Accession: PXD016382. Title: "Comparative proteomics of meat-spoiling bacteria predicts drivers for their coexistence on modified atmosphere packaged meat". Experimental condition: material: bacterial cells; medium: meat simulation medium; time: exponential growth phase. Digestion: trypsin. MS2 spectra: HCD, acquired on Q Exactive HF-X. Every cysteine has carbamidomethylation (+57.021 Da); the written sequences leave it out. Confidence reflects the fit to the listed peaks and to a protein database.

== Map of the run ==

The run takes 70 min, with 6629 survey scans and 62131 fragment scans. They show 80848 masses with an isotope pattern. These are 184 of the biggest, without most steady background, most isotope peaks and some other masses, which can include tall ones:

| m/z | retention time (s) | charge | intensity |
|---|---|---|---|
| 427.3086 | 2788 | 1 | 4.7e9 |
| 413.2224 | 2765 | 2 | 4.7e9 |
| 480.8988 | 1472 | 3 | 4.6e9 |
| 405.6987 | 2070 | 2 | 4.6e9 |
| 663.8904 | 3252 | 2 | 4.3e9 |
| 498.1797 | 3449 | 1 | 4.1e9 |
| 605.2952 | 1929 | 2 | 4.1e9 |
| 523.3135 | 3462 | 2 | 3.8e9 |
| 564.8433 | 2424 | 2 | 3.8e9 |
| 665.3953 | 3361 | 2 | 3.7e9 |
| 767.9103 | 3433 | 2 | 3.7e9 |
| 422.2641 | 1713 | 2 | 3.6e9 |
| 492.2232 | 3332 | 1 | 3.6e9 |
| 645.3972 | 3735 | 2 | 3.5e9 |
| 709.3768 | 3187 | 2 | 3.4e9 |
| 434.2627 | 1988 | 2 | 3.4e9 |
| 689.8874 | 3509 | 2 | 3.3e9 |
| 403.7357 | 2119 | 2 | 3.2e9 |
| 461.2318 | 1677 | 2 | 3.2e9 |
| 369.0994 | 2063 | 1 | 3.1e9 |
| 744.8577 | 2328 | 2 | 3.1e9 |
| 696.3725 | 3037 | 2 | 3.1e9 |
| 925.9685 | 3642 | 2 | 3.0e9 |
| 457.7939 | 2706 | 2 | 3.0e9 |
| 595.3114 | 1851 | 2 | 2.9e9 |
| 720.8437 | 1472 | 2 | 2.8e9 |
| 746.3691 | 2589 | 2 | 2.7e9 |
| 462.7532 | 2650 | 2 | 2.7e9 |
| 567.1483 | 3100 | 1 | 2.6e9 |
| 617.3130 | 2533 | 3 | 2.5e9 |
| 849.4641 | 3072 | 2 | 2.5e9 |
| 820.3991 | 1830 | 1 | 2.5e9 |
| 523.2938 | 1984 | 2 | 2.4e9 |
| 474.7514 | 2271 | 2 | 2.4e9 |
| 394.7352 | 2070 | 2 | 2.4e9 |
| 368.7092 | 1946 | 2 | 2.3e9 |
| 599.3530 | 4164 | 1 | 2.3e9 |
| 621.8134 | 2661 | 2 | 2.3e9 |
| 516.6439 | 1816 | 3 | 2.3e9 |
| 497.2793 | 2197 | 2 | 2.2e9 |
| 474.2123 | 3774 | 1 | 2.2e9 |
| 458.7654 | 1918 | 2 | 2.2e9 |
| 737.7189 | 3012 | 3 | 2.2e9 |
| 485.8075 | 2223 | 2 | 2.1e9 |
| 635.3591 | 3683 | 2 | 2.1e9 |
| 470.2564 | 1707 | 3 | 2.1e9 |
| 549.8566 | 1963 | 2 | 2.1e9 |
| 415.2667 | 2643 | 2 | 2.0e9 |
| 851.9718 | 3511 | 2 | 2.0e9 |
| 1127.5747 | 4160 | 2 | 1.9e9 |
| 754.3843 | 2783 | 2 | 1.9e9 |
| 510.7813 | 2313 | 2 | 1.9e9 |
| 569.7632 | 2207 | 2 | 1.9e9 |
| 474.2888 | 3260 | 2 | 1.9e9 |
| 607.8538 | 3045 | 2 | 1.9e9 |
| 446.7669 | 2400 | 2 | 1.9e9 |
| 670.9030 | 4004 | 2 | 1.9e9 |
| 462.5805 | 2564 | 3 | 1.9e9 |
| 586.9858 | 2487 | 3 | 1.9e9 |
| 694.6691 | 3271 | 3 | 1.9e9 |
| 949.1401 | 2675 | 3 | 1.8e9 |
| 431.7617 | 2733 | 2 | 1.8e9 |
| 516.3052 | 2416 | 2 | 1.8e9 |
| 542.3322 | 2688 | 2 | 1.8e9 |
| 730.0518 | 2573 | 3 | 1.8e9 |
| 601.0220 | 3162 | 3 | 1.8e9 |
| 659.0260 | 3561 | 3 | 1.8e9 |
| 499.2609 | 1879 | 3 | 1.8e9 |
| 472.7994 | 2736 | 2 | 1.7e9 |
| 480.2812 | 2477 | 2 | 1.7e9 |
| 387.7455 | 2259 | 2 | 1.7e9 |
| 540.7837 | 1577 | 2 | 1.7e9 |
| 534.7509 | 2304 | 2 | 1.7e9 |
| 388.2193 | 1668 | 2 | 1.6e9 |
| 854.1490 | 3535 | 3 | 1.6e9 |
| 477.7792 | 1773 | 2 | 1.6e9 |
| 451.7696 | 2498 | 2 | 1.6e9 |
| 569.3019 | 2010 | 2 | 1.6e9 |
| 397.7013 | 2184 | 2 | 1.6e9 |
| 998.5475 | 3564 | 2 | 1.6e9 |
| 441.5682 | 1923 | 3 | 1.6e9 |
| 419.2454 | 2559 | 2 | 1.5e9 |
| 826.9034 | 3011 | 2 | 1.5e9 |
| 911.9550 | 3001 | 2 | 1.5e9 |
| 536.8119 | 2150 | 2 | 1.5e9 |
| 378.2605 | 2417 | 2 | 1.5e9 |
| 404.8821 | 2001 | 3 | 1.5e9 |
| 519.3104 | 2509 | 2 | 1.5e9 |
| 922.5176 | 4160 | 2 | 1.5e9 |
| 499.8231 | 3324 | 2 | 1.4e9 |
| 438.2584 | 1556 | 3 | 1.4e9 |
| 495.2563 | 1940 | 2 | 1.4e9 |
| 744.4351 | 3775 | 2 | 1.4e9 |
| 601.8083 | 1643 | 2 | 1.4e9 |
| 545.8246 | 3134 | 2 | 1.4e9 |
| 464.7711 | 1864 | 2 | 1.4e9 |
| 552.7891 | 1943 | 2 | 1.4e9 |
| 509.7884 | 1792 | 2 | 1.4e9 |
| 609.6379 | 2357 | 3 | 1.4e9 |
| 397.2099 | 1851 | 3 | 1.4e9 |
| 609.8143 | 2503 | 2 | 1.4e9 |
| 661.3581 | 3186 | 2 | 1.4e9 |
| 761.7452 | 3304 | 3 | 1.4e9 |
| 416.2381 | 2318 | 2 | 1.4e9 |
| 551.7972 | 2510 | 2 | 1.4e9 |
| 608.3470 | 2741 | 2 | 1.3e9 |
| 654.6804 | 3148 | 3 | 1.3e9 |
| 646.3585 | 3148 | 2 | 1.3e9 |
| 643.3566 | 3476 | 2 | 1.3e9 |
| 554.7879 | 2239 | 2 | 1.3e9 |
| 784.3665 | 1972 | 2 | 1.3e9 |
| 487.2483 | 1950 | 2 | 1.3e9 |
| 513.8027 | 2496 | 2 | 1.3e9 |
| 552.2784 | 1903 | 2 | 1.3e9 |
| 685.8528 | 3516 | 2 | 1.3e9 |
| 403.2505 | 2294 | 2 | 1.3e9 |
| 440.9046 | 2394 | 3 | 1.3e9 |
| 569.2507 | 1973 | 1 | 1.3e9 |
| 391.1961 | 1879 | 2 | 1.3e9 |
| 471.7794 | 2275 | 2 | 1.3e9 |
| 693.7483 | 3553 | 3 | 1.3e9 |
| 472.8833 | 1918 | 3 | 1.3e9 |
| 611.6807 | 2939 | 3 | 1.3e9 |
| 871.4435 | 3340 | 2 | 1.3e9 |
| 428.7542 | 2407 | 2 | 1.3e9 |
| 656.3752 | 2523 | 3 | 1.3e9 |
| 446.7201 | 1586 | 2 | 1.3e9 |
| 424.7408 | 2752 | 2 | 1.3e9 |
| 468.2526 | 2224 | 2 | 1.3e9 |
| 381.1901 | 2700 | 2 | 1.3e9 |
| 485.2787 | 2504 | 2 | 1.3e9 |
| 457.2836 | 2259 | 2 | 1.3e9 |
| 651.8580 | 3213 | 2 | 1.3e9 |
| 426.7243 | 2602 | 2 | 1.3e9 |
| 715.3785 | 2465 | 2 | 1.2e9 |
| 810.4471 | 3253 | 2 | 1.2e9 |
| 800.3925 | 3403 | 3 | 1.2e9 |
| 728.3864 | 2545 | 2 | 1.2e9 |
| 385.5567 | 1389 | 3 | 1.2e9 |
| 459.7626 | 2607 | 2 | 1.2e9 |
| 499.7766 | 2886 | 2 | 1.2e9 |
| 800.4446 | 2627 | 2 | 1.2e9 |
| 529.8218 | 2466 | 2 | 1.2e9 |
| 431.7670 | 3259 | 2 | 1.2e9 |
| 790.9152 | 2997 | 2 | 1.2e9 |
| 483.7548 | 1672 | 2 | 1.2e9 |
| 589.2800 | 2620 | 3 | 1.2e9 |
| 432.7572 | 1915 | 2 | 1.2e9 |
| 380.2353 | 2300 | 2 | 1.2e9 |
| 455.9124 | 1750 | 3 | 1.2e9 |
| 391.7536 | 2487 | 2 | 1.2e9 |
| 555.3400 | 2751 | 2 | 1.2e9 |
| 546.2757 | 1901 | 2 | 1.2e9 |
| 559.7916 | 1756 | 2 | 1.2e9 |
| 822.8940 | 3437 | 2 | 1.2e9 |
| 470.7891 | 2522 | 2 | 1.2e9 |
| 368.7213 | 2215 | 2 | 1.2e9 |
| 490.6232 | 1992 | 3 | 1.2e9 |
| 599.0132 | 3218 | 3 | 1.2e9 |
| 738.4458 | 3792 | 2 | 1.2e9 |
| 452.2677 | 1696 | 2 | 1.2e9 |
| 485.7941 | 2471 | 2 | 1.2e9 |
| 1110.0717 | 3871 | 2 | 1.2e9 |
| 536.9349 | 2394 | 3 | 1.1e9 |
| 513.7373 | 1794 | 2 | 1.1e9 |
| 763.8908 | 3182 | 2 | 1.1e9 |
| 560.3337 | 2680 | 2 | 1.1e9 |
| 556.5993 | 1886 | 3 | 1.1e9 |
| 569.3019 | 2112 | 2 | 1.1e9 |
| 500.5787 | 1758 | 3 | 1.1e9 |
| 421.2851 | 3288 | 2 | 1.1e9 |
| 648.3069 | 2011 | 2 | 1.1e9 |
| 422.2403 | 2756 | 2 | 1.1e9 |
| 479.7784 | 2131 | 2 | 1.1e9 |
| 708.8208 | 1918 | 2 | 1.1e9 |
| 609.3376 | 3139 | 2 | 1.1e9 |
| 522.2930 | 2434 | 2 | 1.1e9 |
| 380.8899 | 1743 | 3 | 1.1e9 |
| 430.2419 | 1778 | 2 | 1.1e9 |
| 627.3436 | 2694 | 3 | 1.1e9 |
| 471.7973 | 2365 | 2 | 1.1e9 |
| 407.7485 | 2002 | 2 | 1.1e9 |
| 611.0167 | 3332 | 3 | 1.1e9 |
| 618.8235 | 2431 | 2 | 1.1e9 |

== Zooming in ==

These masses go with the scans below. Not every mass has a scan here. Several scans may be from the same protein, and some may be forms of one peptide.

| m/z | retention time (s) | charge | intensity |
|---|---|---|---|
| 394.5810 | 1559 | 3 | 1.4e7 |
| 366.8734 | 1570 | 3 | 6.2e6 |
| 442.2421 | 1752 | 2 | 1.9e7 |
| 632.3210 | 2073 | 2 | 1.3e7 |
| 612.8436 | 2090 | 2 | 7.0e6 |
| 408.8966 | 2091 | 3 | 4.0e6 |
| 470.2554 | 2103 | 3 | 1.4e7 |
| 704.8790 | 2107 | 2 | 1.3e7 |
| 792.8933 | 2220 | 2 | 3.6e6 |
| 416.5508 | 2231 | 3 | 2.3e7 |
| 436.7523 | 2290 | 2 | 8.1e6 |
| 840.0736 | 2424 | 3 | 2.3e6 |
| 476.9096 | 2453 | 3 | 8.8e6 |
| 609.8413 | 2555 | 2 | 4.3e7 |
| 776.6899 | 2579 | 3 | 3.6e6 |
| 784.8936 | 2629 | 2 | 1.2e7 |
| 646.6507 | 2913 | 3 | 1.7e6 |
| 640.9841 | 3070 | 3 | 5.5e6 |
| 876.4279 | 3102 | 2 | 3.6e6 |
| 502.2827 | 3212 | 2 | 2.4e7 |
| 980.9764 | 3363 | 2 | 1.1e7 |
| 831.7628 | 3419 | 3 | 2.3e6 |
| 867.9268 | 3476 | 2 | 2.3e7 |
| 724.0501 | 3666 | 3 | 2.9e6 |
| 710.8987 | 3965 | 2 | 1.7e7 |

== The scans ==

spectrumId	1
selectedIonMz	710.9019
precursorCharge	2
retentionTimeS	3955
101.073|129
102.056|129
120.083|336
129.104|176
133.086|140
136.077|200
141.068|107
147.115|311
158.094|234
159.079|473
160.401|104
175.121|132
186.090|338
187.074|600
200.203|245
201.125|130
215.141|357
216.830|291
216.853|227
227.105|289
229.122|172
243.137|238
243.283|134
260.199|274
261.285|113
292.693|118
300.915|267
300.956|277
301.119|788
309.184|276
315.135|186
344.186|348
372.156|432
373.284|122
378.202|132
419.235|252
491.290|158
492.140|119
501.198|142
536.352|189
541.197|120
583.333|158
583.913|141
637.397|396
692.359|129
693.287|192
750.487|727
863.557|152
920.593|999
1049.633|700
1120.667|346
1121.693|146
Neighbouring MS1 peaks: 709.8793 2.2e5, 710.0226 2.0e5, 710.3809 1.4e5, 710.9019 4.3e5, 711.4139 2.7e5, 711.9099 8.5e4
Sequence: DANAEGILTYLLK
Match confidence: 0.90
Source protein: DNA topoisomerase 4 subunit A (parC, A0AAW9JUK9)
Assigned peaks:
- 102.056: imm(E)
- 129.104: y1-H2O
- 136.077: imm(Y)
- 147.115: y1
- 158.094: int(AN-CO)
- 159.079: a2
- 186.090: int(AN)
- 187.074: b2
- 215.141: int(LT)
- 260.199: y2
- 301.119: b3
- 315.135: int(NAE)
- 372.156: b4
- 373.284: y3
- 491.290: int(ILTY)
- 501.198: b5
- 536.352: y4
- 541.197: b6-NH3
- 637.397: y5
- 750.487: y6
- 863.557: y7
- 920.593: y8
- 1049.633: y9
- 1120.667: y10

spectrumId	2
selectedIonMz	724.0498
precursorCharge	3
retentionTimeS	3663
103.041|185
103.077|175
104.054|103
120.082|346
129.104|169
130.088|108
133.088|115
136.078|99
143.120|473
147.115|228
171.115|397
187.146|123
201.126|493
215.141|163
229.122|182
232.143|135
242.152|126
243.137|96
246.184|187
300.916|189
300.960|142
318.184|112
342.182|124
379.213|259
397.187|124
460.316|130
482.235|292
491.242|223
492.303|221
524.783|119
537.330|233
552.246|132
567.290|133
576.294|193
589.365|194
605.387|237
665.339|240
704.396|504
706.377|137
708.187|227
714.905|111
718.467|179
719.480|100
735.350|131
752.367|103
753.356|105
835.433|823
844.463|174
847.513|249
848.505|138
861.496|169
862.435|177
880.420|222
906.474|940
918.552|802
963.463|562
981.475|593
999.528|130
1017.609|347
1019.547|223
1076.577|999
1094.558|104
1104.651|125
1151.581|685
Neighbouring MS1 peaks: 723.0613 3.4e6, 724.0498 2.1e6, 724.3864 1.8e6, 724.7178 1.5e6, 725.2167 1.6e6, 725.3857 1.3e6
Sequence: DIGEHISQTIGLAMDETIVK
Match confidence: 0.99
Source protein: DNA topoisomerase 4 subunit A (parC, A0AAW9JUK9)
Assigned peaks:
- 104.054: imm(M)
- 129.104: y1-H2O
- 130.088: y1-NH3
- 147.115: y1
- 187.146: int(TI-CO)
- 201.126: a2
- 215.141: int(TI)
- 229.122: b2
- 242.152: int(GLA)
- 246.184: y2
- 460.316: y4
- 482.235: b9-H2O²⁺
- 491.242: b9²⁺
- 552.246: b5
- 567.290: b11-H2O²⁺
- 576.294: b11²⁺
- 589.365: y5
- 665.339: b6
- 704.396: y6
- 752.367: b7
- 835.433: y7
- 880.420: b8
- 906.474: y8
- 963.463: b9-H2O
- 981.475: b9
- 1019.547: y9
- 1076.577: y10
- 1094.558: b10
- 1151.581: b11
Apparently also in the isolation window: IGGNSVAEIIIFGR/2 at m/z 723.42, with b2 171.115, y2 232.143, b4 342.182, y3 379.213, y5 605.387, y6 718.467, y7 847.513, y8 918.552, y10 1104.651

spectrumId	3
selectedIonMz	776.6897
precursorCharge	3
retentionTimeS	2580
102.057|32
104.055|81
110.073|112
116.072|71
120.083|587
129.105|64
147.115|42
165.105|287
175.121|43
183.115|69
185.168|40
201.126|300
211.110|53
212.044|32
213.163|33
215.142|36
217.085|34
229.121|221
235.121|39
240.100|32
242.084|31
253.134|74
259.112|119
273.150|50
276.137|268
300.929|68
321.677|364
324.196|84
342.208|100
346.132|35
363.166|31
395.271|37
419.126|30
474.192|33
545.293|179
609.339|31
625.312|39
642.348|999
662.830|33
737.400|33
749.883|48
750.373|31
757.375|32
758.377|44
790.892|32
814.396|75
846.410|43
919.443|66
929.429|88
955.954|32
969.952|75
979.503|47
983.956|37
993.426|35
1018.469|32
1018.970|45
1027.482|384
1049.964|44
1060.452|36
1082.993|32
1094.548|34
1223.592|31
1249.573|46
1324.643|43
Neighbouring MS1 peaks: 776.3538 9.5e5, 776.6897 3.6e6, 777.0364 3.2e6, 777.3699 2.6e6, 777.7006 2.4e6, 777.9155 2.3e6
Sequence: EVLVEMHGNNGSMDGDPPAAMR isolated at M+1
Match confidence: 0.90
Source protein: DNA topoisomerase 4 subunit A (parC, A0AAW9JUK9)
Assigned peaks:
- 102.057: a1
- 104.055: imm(M)
- 110.073: imm(H)
- 175.121: y1
- 185.168: int(VL-CO)
- 201.126: a2
- 211.110: b2-H2O
- 213.163: int(VL)
- 229.121: b2
- 273.150: y5²⁺
- 321.677: y6²⁺
- 324.196: b3-H2O
- 342.208: b3
- 419.126: int(MDGD)
- 545.293: y5
- 642.348: y6
- 757.375: y7
- 758.377: y7 M+1
- 814.396: y8
- 929.429: y9
- 993.426: y19²⁺
- 1049.964: y20²⁺
- 1249.573: b12-H2O

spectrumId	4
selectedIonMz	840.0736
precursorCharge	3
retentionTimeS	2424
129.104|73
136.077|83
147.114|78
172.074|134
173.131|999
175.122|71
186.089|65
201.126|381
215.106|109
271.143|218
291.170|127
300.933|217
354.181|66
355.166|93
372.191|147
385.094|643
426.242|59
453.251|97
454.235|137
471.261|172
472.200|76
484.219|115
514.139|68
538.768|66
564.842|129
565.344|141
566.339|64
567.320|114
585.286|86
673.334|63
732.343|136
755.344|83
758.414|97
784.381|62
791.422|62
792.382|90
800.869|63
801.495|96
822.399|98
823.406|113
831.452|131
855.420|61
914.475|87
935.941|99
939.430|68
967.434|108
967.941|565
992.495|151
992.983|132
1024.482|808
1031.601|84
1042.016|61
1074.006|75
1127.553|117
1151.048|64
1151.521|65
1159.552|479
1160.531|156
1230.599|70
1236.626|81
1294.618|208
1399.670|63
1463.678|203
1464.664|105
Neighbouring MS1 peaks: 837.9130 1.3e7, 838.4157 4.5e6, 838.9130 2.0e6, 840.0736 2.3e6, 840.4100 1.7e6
Sequence: TVGNVIGNYHPHGDSSVYEAM[+15.9949]VR
Match confidence: 0.90
Source protein: DNA topoisomerase 4 subunit A (parC, A0AAW9JUK9)
Assigned peaks:
- 136.077: imm(Y)
- 172.074: int(GN)
- 173.131: a2
- 175.122: y1
- 201.126: b2
- 271.143: int(VGN)
- 354.181: b4-H2O
- 355.166: b4-NH3
- 372.191: b4
- 453.251: b5-H2O
- 454.235: b5-NH3
- 471.261: b5
- 472.200: int(GNYH)
- 566.339: b6-H2O
- 567.320: b6-NH3
- 732.343: y13²⁺
- 784.381: y6
- 800.869: y14²⁺
- 935.941: y17-CH4SO²⁺
- 939.430: y16²⁺
- 967.941: y17²⁺
- 1024.482: y18²⁺
- 1042.016: y19-CH4SO²⁺
- 1074.006: y19²⁺
- 1127.553: y21-CH4SO²⁺
- 1151.048: y21-NH3²⁺
- 1159.552: y21²⁺
- 1463.678: y13

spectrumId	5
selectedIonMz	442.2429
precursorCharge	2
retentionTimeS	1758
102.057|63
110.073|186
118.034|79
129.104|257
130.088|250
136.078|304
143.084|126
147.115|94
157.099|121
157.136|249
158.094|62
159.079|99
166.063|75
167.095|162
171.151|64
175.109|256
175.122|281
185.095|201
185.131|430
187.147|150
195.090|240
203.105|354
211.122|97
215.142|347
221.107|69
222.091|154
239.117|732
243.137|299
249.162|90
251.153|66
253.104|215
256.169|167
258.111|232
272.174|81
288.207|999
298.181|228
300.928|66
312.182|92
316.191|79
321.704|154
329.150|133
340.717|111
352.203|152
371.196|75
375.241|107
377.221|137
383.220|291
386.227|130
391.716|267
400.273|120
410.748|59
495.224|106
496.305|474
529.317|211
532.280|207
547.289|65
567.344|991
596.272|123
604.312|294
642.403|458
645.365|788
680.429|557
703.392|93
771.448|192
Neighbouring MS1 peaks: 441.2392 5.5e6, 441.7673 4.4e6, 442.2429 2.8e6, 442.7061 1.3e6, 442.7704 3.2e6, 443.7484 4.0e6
Sequence: THIEDLR
Match confidence: 0.99
Source protein: DNA topoisomerase 4 subunit A (parC, A0AAW9JUK9)
Assigned peaks:
- 102.057: imm(E)
- 110.073: imm(H)
- 158.094: y1-NH3
- 175.122: y1
- 211.122: a2
- 221.107: b2-H2O
- 239.117: b2
- 288.207: y2
- 352.203: b3
- 391.716: y6²⁺
- 495.224: int(HIED)
- 532.280: y4
- 596.272: b5
- 645.365: y5

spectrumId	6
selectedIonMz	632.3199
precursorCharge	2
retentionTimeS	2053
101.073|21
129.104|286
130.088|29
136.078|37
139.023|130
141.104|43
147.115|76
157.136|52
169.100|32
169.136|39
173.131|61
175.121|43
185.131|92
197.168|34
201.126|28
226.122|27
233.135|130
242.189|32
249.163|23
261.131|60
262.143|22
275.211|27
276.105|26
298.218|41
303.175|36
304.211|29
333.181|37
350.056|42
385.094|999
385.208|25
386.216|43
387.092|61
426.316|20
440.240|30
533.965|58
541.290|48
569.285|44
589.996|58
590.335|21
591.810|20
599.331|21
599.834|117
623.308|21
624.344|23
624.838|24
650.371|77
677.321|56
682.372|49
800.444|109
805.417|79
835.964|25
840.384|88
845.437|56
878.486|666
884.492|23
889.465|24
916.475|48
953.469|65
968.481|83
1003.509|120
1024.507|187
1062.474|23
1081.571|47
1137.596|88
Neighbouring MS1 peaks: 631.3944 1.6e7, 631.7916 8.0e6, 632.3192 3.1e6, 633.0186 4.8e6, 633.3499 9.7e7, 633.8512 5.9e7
Sequence: M[+15.9949]LSAYIEHQR
Match confidence: 0.90
Source protein: DNA topoisomerase 4 subunit A (parC, A0AAW9JUK9)
Assigned peaks:
- 101.073: imm(Q)
- 136.078: imm(Y)
- 175.121: y1
- 233.135: a2
- 261.131: b2
- 333.181: y5-NH3²⁺
- 440.240: y3
- 569.285: y4
- 623.308: prec-H2O²⁺
- 682.372: y5
- 845.437: y6
- 916.475: y7
- 1003.509: y8

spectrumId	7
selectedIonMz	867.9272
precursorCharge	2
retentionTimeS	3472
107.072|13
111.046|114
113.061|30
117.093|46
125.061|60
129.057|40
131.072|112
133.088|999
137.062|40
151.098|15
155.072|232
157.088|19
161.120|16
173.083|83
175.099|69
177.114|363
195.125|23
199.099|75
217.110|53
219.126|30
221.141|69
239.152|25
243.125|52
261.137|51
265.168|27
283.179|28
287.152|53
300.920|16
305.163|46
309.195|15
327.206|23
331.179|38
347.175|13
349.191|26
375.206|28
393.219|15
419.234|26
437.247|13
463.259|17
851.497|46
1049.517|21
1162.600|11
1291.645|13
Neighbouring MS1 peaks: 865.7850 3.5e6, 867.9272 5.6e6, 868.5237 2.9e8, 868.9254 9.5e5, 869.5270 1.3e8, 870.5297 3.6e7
Sequence: SDIQELTLEEVMGDR
Match confidence: 0.60
Source protein: DNA topoisomerase 4 subunit A (parC, A0AAW9JUK9), if the peptide is right
Assigned peaks:
- 1162.600: y10
- 1291.645: y11

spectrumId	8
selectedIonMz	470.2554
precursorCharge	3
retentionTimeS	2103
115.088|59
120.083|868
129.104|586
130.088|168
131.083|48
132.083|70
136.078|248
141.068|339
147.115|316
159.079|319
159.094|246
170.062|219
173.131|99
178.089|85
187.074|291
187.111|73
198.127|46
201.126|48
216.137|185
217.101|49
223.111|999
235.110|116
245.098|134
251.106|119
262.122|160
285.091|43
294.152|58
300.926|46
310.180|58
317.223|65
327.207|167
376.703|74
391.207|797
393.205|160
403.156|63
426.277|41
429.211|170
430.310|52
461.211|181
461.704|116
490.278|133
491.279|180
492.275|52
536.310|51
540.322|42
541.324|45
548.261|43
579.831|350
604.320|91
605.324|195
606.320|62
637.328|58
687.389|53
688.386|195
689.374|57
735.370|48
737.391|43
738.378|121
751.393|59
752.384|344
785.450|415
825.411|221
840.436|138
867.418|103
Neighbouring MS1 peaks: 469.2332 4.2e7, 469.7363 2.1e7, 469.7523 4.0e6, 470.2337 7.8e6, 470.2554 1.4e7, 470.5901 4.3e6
Sequence: SYSASKPEEIGLK
Match confidence: 0.70
Alternative assignments: SYSASKPEELGIK, 0.30
Source protein: DNA topoisomerase 4 subunit A (parC, A0AAW9JUK9)
Assigned peaks (top candidate):
- 129.104: y1-H2O
- 130.088: y1-NH3
- 136.078: imm(Y)
- 147.115: y1
- 223.111: a2
- 251.106: b2
- 317.223: y3
- 430.310: y4
- 536.310: y10²⁺
- 579.831: y11²⁺
- 785.450: y7
Apparently also in the isolation window: ADFNVPM[+15.9949]K/2 at m/z 469.23, with b2 187.074, y2 294.152, y3 391.207, y4 490.278, y5 604.320, y6 751.393

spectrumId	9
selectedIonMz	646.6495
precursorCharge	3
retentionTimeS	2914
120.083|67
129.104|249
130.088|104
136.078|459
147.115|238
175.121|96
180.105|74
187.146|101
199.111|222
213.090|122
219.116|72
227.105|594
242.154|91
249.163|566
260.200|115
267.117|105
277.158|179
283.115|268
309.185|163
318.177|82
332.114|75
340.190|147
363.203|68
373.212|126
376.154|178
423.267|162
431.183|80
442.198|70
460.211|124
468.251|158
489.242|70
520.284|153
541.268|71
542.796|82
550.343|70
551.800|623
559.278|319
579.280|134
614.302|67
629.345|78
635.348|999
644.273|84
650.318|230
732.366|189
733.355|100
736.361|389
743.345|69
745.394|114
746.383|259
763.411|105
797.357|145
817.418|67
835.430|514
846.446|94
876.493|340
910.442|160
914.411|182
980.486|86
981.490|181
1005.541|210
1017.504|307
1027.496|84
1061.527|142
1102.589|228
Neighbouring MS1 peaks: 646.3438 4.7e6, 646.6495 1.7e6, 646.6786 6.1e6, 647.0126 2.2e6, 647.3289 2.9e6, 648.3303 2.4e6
Sequence: EHDYVVNGILM[+15.9949]ATDSTR isolated at M+1
Match confidence: 0.98
Source protein: DNA topoisomerase 4 subunit A (parC, A0AAW9JUK9)
Assigned peaks:
- 136.078: imm(Y)
- 175.121: y1
- 363.203: y3
- 579.280: y5
- 644.273: b5
- 650.318: y6
- 733.355: y7-CH4SO
- 743.345: b6
- 797.357: y7
- 846.446: y8-CH4SO
- 910.442: y8
- 914.411: b8
- 1027.496: b9

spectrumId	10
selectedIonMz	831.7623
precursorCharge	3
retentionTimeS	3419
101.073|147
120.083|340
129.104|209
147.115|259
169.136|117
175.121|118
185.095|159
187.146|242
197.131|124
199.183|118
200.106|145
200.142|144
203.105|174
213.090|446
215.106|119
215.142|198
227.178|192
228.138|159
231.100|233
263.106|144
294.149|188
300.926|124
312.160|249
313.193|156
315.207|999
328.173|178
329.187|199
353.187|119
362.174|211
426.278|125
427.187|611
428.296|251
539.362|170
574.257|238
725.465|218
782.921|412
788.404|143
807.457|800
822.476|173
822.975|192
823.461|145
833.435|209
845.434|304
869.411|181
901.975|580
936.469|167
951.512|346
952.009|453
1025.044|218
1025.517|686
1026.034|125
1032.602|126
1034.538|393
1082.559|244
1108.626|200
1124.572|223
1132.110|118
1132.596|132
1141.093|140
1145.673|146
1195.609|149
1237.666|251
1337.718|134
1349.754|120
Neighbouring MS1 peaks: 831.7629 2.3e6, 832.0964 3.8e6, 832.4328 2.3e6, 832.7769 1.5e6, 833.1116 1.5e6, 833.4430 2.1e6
Sequence: ETVDFVLNFDDTDKEPTVLPAK
Match confidence: 0.90
Source protein: DNA topoisomerase 4 subunit A (parC, A0AAW9JUK9)
Assigned peaks:
- 120.083: imm(F)
- 129.104: y1-H2O
- 147.115: y1
- 200.142: y2-H2O
- 203.105: a2
- 213.090: b2-H2O
- 231.100: b2
- 312.160: b3-H2O
- 315.207: y3
- 362.174: int(VDF)
- 427.187: b4-H2O
- 428.296: y4
- 574.257: b5-H2O
- 725.465: y7
- 788.404: y14²⁺
- 845.434: y15²⁺
- 901.975: y16²⁺
- 951.512: y17²⁺
- 952.009: y17²⁺ M+1
- 1025.044: y18²⁺
- 1082.559: y19²⁺

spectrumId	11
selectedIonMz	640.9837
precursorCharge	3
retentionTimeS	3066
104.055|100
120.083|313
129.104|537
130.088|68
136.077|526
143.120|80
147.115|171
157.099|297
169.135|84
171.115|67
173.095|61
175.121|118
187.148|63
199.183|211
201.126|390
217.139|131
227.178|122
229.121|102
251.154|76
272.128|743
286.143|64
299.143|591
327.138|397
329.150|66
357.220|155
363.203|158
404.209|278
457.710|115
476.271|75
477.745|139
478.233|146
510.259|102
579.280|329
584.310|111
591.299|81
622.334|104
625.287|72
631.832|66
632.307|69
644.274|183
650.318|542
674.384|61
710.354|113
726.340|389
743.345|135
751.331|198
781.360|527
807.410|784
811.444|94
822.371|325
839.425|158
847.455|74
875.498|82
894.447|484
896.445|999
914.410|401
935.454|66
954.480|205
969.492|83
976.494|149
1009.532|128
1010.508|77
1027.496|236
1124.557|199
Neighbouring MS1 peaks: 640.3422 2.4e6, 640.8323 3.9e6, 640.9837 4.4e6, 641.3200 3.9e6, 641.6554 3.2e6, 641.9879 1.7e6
Sequence: EHDYVVNGILMATDSTR
Match confidence: 0.99
Source protein: DNA topoisomerase 4 subunit A (parC, A0AAW9JUK9)
Assigned peaks:
- 104.055: imm(M)
- 136.077: imm(Y)
- 175.121: y1
- 363.203: y3
- 457.710: b8²⁺
- 478.233: y4
- 579.280: y5
- 632.307: y6-H2O
- 644.274: b5
- 650.318: y6
- 743.345: b6
- 781.360: y7
- 894.447: y8
- 896.445: y16²⁺
- 914.410: b8
- 1027.496: b9
Apparently also in the isolation window: LHIGNSYTTIACDVMAR/3 at m/z 641.32, with b2 251.154, y4 476.271, y5 591.299, b6 622.334, y6 751.331, y7 822.371, y8 935.454

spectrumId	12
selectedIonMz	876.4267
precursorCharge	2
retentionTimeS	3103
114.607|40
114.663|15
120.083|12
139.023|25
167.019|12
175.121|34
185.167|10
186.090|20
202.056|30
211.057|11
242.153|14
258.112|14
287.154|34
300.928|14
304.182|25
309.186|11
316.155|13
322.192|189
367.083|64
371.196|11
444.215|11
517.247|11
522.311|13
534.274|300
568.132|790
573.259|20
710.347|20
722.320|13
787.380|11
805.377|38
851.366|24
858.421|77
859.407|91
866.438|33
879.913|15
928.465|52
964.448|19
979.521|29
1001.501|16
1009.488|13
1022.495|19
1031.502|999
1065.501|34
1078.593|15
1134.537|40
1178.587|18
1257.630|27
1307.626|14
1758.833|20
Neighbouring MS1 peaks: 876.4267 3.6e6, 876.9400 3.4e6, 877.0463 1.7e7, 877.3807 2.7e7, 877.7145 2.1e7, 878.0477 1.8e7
Sequence: SDIQELTLEEVM[+15.9949]GDR isolated at M+1
Match confidence: 0.90
Source protein: DNA topoisomerase 4 subunit A (parC, A0AAW9JUK9)
Assigned peaks:
- 175.121: y1
- 316.155: b3
- 444.215: b4
- 573.259: b5
- 722.320: y6
- 787.380: b7
- 851.366: y7
- 964.448: y8
- 1001.501: y9-CH4SO
- 1065.501: y9
- 1178.587: y10
- 1257.630: b11
- 1307.626: y11

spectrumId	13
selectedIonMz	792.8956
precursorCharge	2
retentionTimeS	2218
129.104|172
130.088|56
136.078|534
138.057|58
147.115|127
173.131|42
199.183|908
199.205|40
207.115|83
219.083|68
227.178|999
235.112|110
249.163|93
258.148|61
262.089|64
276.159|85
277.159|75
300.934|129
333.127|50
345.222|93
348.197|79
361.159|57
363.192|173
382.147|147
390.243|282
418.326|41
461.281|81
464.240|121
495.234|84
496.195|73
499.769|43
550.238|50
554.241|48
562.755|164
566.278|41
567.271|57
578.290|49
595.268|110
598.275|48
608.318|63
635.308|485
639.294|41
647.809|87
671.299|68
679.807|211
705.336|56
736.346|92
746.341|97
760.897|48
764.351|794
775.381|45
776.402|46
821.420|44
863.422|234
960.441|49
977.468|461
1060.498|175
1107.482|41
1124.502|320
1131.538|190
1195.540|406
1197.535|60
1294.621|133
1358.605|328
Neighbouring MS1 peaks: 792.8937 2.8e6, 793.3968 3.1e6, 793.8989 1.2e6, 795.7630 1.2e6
Sequence: ILYAM[+15.9949]NVEGNTSEK
Match confidence: 0.99
Source protein: DNA topoisomerase 4 subunit A (parC, A0AAW9JUK9)
Assigned peaks:
- 129.104: y1-H2O
- 130.088: y1-NH3
- 136.078: imm(Y)
- 147.115: y1
- 199.183: a2
- 207.115: int(YA-CO)
- 219.083: int(AM[+15.9949])
- 227.178: b2
- 235.112: int(YA)
- 249.163: int(LY-CO)
- 258.148: y2-H2O
- 262.089: int(M[+15.9949]N)
- 276.159: y2
- 277.159: int(LY)
- 333.127: int(AM[+15.9949]N)
- 348.197: int(LYA)
- 361.159: int(M[+15.9949]NV)
- 363.192: y3
- 382.147: int(YAM[+15.9949])
- 390.243: b3
- 461.281: b4
- 464.240: y4
- 495.234: int(LYAM[+15.9949])
- 496.195: int(YAM[+15.9949]N)
- 554.241: y10-NH3²⁺
- 562.755: y10²⁺
- 566.278: y11-CH4SO²⁺
- 578.290: y5
- 598.275: y11²⁺
- 608.318: b5
- 635.308: y6
- 647.809: y12-CH4SO²⁺
- 671.299: y12-NH3²⁺
- 679.807: y12²⁺
- 705.336: b6-NH3
- 736.346: y13²⁺
- 746.341: y7-H2O
- 760.897: prec-CH4SO²⁺
- 764.351: y7
- 863.422: y8
- 960.441: y9-NH3
- 977.468: y9
- 1060.498: y10-CH4SO
- 1107.482: y10-NH3
- 1124.502: y10
- 1131.538: y11-CH4SO
- 1195.540: y11
- 1358.605: y12

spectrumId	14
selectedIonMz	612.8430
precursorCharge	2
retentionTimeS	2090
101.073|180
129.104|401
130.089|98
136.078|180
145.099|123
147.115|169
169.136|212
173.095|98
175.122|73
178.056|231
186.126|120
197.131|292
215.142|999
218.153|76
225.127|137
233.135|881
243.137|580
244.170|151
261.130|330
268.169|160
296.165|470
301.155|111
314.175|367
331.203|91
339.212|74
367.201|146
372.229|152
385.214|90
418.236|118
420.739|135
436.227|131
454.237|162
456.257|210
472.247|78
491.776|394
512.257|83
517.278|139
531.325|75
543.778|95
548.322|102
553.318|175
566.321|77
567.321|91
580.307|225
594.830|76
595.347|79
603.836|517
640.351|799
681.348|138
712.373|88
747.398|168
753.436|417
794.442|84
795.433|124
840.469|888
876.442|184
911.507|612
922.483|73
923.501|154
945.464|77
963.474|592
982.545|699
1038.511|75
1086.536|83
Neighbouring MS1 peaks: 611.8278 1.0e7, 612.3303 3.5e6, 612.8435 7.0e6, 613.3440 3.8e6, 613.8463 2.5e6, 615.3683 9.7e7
Sequence: ELAASISSYRK
Match confidence: 0.99
Source protein: DNA topoisomerase 4 subunit A (parC, A0AAW9JUK9)
Assigned peaks:
- 129.104: y1-H2O
- 130.089: y1-NH3
- 136.078: imm(Y)
- 147.115: y1
- 215.142: a2
- 225.127: b2-H2O
- 243.137: b2
- 296.165: b3-H2O
- 314.175: b3
- 367.201: b4-H2O
- 385.214: b4
- 420.739: y7²⁺
- 454.237: b5-H2O
- 456.257: y8²⁺
- 472.247: b5
- 491.776: y9²⁺
- 548.322: y10²⁺
- 553.318: y4
- 567.321: b6-H2O
- 603.836: prec-H2O²⁺
- 640.351: y5
- 753.436: y6
- 840.469: y7
- 911.507: y8
- 982.545: y9
Apparently also in the isolation window: M[+15.9949]LSESEISSPK/2 at m/z 612.30, with y2 244.170, b2 261.130, y3 331.203, y4 418.236, y5 531.325, y7 747.398, y8 876.442, y9 963.474

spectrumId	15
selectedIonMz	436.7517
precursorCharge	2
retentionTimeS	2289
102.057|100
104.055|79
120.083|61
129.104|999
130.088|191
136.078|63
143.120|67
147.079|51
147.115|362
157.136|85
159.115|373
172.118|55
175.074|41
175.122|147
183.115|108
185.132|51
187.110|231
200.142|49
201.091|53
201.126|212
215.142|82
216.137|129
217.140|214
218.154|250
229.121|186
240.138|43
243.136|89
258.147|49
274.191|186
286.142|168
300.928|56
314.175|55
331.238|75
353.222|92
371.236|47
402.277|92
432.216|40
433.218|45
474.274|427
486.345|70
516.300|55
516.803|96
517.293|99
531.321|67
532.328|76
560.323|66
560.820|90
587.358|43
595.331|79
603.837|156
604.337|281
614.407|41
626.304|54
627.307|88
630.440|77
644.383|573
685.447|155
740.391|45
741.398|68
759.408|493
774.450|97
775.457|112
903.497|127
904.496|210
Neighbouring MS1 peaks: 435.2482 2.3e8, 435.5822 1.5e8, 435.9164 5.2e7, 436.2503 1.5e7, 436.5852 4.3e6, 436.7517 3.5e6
Sequence: IDGIAEVR
Match confidence: 0.99
Source protein: DNA topoisomerase 4 subunit A (parC, A0AAW9JUK9)
Assigned peaks:
- 102.057: imm(E)
- 175.122: y1
- 201.126: a2
- 229.121: b2
- 258.147: a3
- 274.191: y2
- 286.142: b3
- 314.175: int(IAE)
- 474.274: y4
- 587.358: y5
- 644.383: y6
- 741.398: y7-H2O
- 759.408: y7

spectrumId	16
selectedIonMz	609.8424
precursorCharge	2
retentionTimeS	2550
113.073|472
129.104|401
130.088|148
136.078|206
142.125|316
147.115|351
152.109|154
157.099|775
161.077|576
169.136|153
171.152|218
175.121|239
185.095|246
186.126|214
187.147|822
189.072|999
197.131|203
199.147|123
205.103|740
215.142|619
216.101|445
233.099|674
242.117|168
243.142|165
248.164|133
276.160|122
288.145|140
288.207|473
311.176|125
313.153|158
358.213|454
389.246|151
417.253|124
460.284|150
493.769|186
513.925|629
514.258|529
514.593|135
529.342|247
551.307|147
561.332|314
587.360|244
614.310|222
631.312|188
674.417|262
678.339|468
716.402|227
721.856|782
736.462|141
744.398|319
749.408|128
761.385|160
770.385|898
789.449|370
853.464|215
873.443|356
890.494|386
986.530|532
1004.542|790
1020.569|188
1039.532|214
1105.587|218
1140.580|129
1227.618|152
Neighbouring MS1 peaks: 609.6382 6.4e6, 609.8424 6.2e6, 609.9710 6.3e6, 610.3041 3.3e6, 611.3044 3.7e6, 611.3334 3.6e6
Sequence: LTNTDITALEK
Match confidence: 0.99
Source protein: DNA topoisomerase 4 subunit A (parC, A0AAW9JUK9)
Assigned peaks:
- 129.104: y1-H2O
- 130.088: y1-NH3
- 147.115: y1
- 187.147: a2
- 197.131: b2-H2O
- 215.142: b2
- 276.160: y2
- 311.176: b3-H2O
- 389.246: y3
- 460.284: y4
- 493.769: y9-H2O²⁺
- 561.332: y5
- 674.417: y6
- 789.449: y7
- 890.494: y8
- 986.530: y9-H2O
- 1004.542: y9
- 1105.587: y10
Apparently also in the isolation window: GMVPSGASTGEHEAVELR/3 at m/z 609.64, with y1 175.121, b2 189.072, b3 288.145, y2 288.207, y3 417.253, y5 587.360, y6 716.402, y7 853.464, y9 1039.532, y10 1140.580, y11 1227.618

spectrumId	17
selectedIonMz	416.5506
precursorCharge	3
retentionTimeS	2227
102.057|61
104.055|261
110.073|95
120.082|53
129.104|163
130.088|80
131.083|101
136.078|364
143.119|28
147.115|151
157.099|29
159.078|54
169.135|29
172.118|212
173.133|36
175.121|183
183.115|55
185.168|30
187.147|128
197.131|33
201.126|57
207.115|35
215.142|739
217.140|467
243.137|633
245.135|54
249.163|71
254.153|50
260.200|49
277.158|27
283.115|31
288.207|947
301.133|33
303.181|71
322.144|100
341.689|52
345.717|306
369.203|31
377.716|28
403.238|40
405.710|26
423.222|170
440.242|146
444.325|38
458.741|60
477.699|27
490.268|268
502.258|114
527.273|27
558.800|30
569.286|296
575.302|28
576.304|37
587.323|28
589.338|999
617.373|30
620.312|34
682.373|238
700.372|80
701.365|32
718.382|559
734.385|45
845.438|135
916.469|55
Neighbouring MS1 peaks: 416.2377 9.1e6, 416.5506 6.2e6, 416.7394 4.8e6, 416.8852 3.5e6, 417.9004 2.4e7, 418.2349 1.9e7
Against scan 6, this peptide measures about 16.00 Da lighter. Recurring here: that scan's y1, y3, y4, y5, y6 and y7. Shifted by that mass: that scan's b2 to 245.135.
Sequence: MLSAYIEHQR
Match confidence: 0.99
Source protein: DNA topoisomerase 4 subunit A (parC, A0AAW9JUK9)
Assigned peaks:
- 102.057: imm(E)
- 104.055: imm(M)
- 110.073: imm(H)
- 136.078: imm(Y)
- 175.121: y1
- 217.140: a2
- 245.135: b2
- 303.181: y2
- 322.144: int(SAY)
- 341.689: y5²⁺
- 423.222: y6²⁺
- 440.242: y3
- 458.741: y7²⁺
- 502.258: y8²⁺
- 558.800: y9²⁺
- 569.286: y4
- 682.373: y5
- 845.438: y6
- 916.469: y7

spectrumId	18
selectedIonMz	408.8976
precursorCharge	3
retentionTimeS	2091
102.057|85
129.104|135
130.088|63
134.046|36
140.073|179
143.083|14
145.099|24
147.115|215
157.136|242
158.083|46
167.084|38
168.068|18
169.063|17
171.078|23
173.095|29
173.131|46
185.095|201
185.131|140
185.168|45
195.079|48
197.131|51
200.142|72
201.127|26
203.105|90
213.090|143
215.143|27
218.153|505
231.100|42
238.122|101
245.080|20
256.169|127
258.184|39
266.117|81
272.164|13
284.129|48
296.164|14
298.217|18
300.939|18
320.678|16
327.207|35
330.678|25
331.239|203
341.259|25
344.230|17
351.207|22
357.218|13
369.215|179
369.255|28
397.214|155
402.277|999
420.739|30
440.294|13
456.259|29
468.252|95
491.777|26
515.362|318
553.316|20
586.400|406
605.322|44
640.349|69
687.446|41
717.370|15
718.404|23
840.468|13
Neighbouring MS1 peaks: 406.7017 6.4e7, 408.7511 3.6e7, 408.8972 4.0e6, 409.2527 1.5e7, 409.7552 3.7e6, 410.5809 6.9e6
Same neutral mass as scan 14, in a different charge state and at about the same time. The peaks in common include that scan's y1, y4, y5, y7, y7²⁺, y8²⁺ and y9²⁺.
Sequence: ELAASISSYRK
Match confidence: 0.90
Source protein: DNA topoisomerase 4 subunit A (parC, A0AAW9JUK9)
Assigned peaks:
- 102.057: a1
- 129.104: y1-H2O
- 130.088: y1-NH3
- 147.115: y1
- 215.143: a2
- 296.164: b3-H2O
- 320.678: y5²⁺
- 420.739: y7²⁺
- 456.259: y8²⁺
- 491.777: y9²⁺
- 553.316: y4
- 640.349: y5
- 840.468: y7

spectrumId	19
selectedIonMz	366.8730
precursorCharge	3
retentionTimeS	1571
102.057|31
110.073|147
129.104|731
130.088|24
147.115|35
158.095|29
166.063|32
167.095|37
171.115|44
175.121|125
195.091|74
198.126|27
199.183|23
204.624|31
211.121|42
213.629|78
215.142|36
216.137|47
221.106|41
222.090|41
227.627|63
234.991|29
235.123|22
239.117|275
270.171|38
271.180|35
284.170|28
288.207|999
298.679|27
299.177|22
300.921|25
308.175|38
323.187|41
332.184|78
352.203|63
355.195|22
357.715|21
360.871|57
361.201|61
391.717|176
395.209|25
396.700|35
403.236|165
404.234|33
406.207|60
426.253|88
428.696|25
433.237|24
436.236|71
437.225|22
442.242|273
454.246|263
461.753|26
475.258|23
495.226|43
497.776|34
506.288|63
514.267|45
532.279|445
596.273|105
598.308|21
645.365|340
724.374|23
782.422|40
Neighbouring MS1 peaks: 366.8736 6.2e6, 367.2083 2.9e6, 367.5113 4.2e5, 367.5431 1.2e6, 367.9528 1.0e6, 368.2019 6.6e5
Against scan 5, the neutral mass is about 215.13 Da heavier. Recurring here: scan 5's y1, y2, y4, y5 and y6²⁺. Shifted by that mass: that scan's b2 to 454.246 (b4 here).
Sequence: SKTHIEDLR
Match confidence: 0.99
Source protein: DNA topoisomerase 4 subunit A (parC, A0AAW9JUK9)
Assigned peaks:
- 102.057: imm(E)
- 110.073: imm(H)
- 158.095: y1-NH3
- 175.121: y1
- 198.126: b2-H2O
- 211.121: int(TH-CO)
- 216.137: b2
- 221.106: int(TH-H2O)
- 227.627: b4²⁺
- 239.117: int(TH)
- 271.180: y2-NH3
- 284.170: b5²⁺
- 288.207: y2
- 299.177: b3-H2O
- 323.187: y5²⁺
- 352.203: int(THI)
- 360.871: prec-H2O³⁺
- 361.201: prec-NH3³⁺
- 391.717: y6²⁺
- 403.236: y3
- 406.207: b7²⁺
- 426.253: a4
- 433.237: y7-H2O²⁺
- 436.236: b4-H2O
- 437.225: b4-NH3
- 442.242: y7²⁺
- 454.246: b4
- 495.226: int(HIED)
- 497.776: y8-NH3²⁺
- 506.288: y8²⁺
- 514.267: y4-H2O
- 532.279: y4
- 645.365: y5
- 782.422: y6

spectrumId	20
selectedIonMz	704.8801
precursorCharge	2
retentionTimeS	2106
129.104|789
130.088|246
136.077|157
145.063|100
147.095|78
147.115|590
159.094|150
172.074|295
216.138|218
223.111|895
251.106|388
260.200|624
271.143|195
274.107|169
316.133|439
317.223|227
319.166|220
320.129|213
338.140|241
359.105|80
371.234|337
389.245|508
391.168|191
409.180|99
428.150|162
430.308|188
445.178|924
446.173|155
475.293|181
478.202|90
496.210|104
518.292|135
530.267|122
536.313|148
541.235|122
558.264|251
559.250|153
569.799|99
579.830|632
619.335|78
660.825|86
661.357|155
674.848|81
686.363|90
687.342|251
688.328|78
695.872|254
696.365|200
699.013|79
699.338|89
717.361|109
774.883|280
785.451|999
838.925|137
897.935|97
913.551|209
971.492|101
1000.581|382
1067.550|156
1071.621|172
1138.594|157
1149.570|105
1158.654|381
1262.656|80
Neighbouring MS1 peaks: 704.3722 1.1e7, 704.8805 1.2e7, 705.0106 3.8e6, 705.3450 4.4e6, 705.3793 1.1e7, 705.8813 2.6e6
Sequence: SYSASKPEEIGLK
Match confidence: 0.70
Alternative assignments: SYSASKPEELGIK, 0.30
Source protein: DNA topoisomerase 4 subunit A (parC, A0AAW9JUK9)
Assigned peaks (top candidate):
- 129.104: y1-H2O
- 130.088: y1-NH3
- 136.077: imm(Y)
- 147.115: y1
- 216.138: int(SK)
- 223.111: a2
- 251.106: b2
- 260.200: y2
- 317.223: y3
- 320.129: b3-H2O
- 338.140: b3
- 391.168: b4-H2O
- 409.180: b4
- 430.308: y4
- 478.202: b5-H2O
- 496.210: b5
- 536.313: y10²⁺
- 579.830: y11²⁺
- 661.357: y12²⁺
- 695.872: prec-H2O²⁺
- 696.365: prec-NH3²⁺
- 785.451: y7
- 913.551: y8
- 1000.581: y9
- 1071.621: y10
- 1158.654: y11

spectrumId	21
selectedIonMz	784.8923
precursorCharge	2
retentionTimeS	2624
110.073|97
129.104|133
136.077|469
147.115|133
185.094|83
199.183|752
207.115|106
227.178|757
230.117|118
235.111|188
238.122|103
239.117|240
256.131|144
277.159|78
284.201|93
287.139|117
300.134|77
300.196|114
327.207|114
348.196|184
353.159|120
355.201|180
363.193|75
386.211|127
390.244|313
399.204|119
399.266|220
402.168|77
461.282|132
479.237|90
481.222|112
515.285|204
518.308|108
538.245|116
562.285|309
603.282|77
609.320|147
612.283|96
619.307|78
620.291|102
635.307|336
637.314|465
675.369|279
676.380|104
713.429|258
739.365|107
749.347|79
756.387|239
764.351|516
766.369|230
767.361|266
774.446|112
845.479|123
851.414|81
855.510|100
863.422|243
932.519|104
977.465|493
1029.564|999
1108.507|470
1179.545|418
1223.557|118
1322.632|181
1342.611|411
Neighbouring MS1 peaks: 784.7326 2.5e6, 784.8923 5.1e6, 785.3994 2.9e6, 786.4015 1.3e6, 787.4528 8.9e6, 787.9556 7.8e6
Against scan 13, this peptide measures about 16.01 Da lighter. Shared peaks include that scan's b3, b4, y1, y3, y6, y7, y8 and y9. Moved by the same mass: scan 13's y10 to 1108.507, y11 to 1179.545, y12 to 1342.611.
Sequence: ILYAMNVEGNTSEK
Match confidence: 0.90
Source protein: DNA topoisomerase 4 subunit A (parC, A0AAW9JUK9)
Assigned peaks:
- 129.104: y1-H2O
- 136.077: imm(Y)
- 147.115: y1
- 199.183: a2
- 207.115: int(YA-CO)
- 227.178: b2
- 235.111: int(YA)
- 277.159: int(LY)
- 348.196: int(LYA)
- 363.193: y3
- 390.244: b3
- 402.168: int(EGNT)
- 461.282: b4
- 479.237: int(LYAM)
- 635.307: y6
- 764.351: y7
- 863.422: y8
- 977.465: y9
- 1108.507: y10
- 1179.545: y11
- 1342.611: y12

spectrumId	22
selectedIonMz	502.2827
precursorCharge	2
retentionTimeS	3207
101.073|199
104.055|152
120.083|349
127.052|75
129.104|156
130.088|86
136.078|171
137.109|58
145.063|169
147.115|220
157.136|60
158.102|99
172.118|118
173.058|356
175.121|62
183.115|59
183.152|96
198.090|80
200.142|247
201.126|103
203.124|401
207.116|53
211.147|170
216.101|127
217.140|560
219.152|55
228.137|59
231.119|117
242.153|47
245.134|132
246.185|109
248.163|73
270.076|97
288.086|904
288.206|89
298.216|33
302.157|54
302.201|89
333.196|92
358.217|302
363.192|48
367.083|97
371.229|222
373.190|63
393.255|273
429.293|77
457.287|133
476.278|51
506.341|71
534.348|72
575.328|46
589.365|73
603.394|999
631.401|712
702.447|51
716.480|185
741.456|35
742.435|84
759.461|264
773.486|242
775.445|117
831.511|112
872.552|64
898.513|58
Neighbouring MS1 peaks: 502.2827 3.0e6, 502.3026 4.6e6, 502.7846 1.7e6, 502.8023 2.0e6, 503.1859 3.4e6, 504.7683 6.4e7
Sequence: DGDLPIFVK
Match confidence: 0.99
Source protein: DNA topoisomerase 4 subunit A (parC, A0AAW9JUK9)
Assigned peaks:
- 120.083: imm(F)
- 129.104: y1-H2O
- 130.088: y1-NH3
- 145.063: a2
- 147.115: y1
- 173.058: b2
- 246.185: y2
- 270.076: b3-H2O
- 288.086: b3
- 302.201: y5²⁺
- 358.217: int(PIF)
- 393.255: y3
- 457.287: int(PIFV)
- 506.341: y4
- 603.394: y5
- 716.480: y6
- 831.511: y7
Apparently also in the isolation window: MVAILLDTK/2 at m/z 502.30, with b2 231.119, y2 248.163, b3 302.157, y3 363.192, y4 476.278, y5 589.365, y6 702.447, y7 773.486, y8 872.552

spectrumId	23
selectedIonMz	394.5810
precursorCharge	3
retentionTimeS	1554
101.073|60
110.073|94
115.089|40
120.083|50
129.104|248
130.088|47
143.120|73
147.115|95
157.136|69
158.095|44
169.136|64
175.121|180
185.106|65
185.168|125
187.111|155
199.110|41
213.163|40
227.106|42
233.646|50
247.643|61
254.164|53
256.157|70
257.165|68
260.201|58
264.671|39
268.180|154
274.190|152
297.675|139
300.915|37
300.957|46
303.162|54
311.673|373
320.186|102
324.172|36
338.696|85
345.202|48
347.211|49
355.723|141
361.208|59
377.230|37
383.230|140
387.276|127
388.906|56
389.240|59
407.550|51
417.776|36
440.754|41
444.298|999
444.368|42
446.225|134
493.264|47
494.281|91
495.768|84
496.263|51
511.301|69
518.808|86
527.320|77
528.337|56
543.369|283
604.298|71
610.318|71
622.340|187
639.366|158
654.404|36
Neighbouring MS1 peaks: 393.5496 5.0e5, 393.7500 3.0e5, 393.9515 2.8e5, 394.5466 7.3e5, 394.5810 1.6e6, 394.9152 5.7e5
Sequence: KRPEQVGIVR
Match confidence: 0.99
Source protein: DNA topoisomerase 4 subunit A (parC, A0AAW9JUK9)
Assigned peaks:
- 101.073: imm(Q)
- 158.095: y1-NH3
- 175.121: y1
- 185.168: int(IV-CO)
- 199.110: int(PE-CO)
- 213.163: int(IV)
- 227.106: int(PE)
- 247.643: b4-NH3²⁺
- 254.164: int(RP)
- 256.157: b4²⁺
- 257.165: y2-NH3
- 268.180: b2-NH3
- 274.190: y2
- 311.673: b5-NH3²⁺
- 320.186: b5²⁺
- 361.208: b6-NH3²⁺
- 387.276: y3
- 388.906: prec-NH3³⁺
- 389.240: prec-NH3³⁺ M+1
- 440.754: y8-NH3²⁺
- 444.298: y4
- 494.281: b4-NH3
- 511.301: b4
- 518.808: y9-NH3²⁺
- 527.320: y9²⁺
- 543.369: y5
- 622.340: b5-NH3
- 639.366: b5
- 654.404: y6-NH3

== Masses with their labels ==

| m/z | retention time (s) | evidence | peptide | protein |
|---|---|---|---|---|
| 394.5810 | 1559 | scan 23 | KRPEQVGIVR | parC |
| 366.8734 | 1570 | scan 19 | SKTHIEDLR | parC |
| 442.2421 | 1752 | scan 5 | THIEDLR | parC |
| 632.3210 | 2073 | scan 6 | M[+15.9949]LSAYIEHQR | parC |
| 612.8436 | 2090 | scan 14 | ELAASISSYRK | parC |
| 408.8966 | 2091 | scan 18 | ELAASISSYRK | parC |
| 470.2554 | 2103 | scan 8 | SYSASKPEEIGLK (I or L uncertain) | parC |
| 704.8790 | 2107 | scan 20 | SYSASKPEEIGLK (I or L uncertain) | parC |
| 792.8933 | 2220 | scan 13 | ILYAM[+15.9949]NVEGNTSEK | parC |
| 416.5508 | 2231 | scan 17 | MLSAYIEHQR | parC |
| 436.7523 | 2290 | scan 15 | IDGIAEVR | parC |
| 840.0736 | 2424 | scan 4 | TVGNVIGNYHPHGDSSVYEAM[+15.9949]VR | parC |
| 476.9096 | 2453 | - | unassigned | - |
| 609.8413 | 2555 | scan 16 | LTNTDITALEK | parC |
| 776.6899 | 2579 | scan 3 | EVLVEMHGNNGSMDGDPPAAMR isolated at M+1 | parC |
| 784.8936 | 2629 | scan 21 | ILYAMNVEGNTSEK | parC |
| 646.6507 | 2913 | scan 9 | EHDYVVNGILM[+15.9949]ATDSTR isolated at M+1 | parC |
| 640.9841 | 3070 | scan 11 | EHDYVVNGILMATDSTR | parC |
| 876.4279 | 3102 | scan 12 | SDIQELTLEEVM[+15.9949]GDR isolated at M+1 | parC |
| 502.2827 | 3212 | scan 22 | DGDLPIFVK | parC |
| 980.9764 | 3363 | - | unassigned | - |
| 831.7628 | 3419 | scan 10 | ETVDFVLNFDDTDKEPTVLPAK | parC |
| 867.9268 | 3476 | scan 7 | SDIQELTLEEVMGDR (uncertain) | parC, if the peptide is right |
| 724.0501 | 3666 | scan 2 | DIGEHISQTIGLAMDETIVK | parC |
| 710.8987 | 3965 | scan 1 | DANAEGILTYLLK | parC |

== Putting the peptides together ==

- Scans 1, 2, 3, 4, 5, 6, 8, 9, 10, 11, 12, 13, 14, 15, 16, 17, 18, 19, 20, 21, 22 and 23: 17 peptides of DNA topoisomerase 4 subunit A (parC, A0AAW9JUK9). These scans cover residues 5-19, 47-60, 68-90, 99-120, 140-161, 243-251, 284-291, 308-320, 338-357, 430-440, 444-454, 522-543, 575-594 and 695-711 of its 823 residues. Scan 7 may belong here too.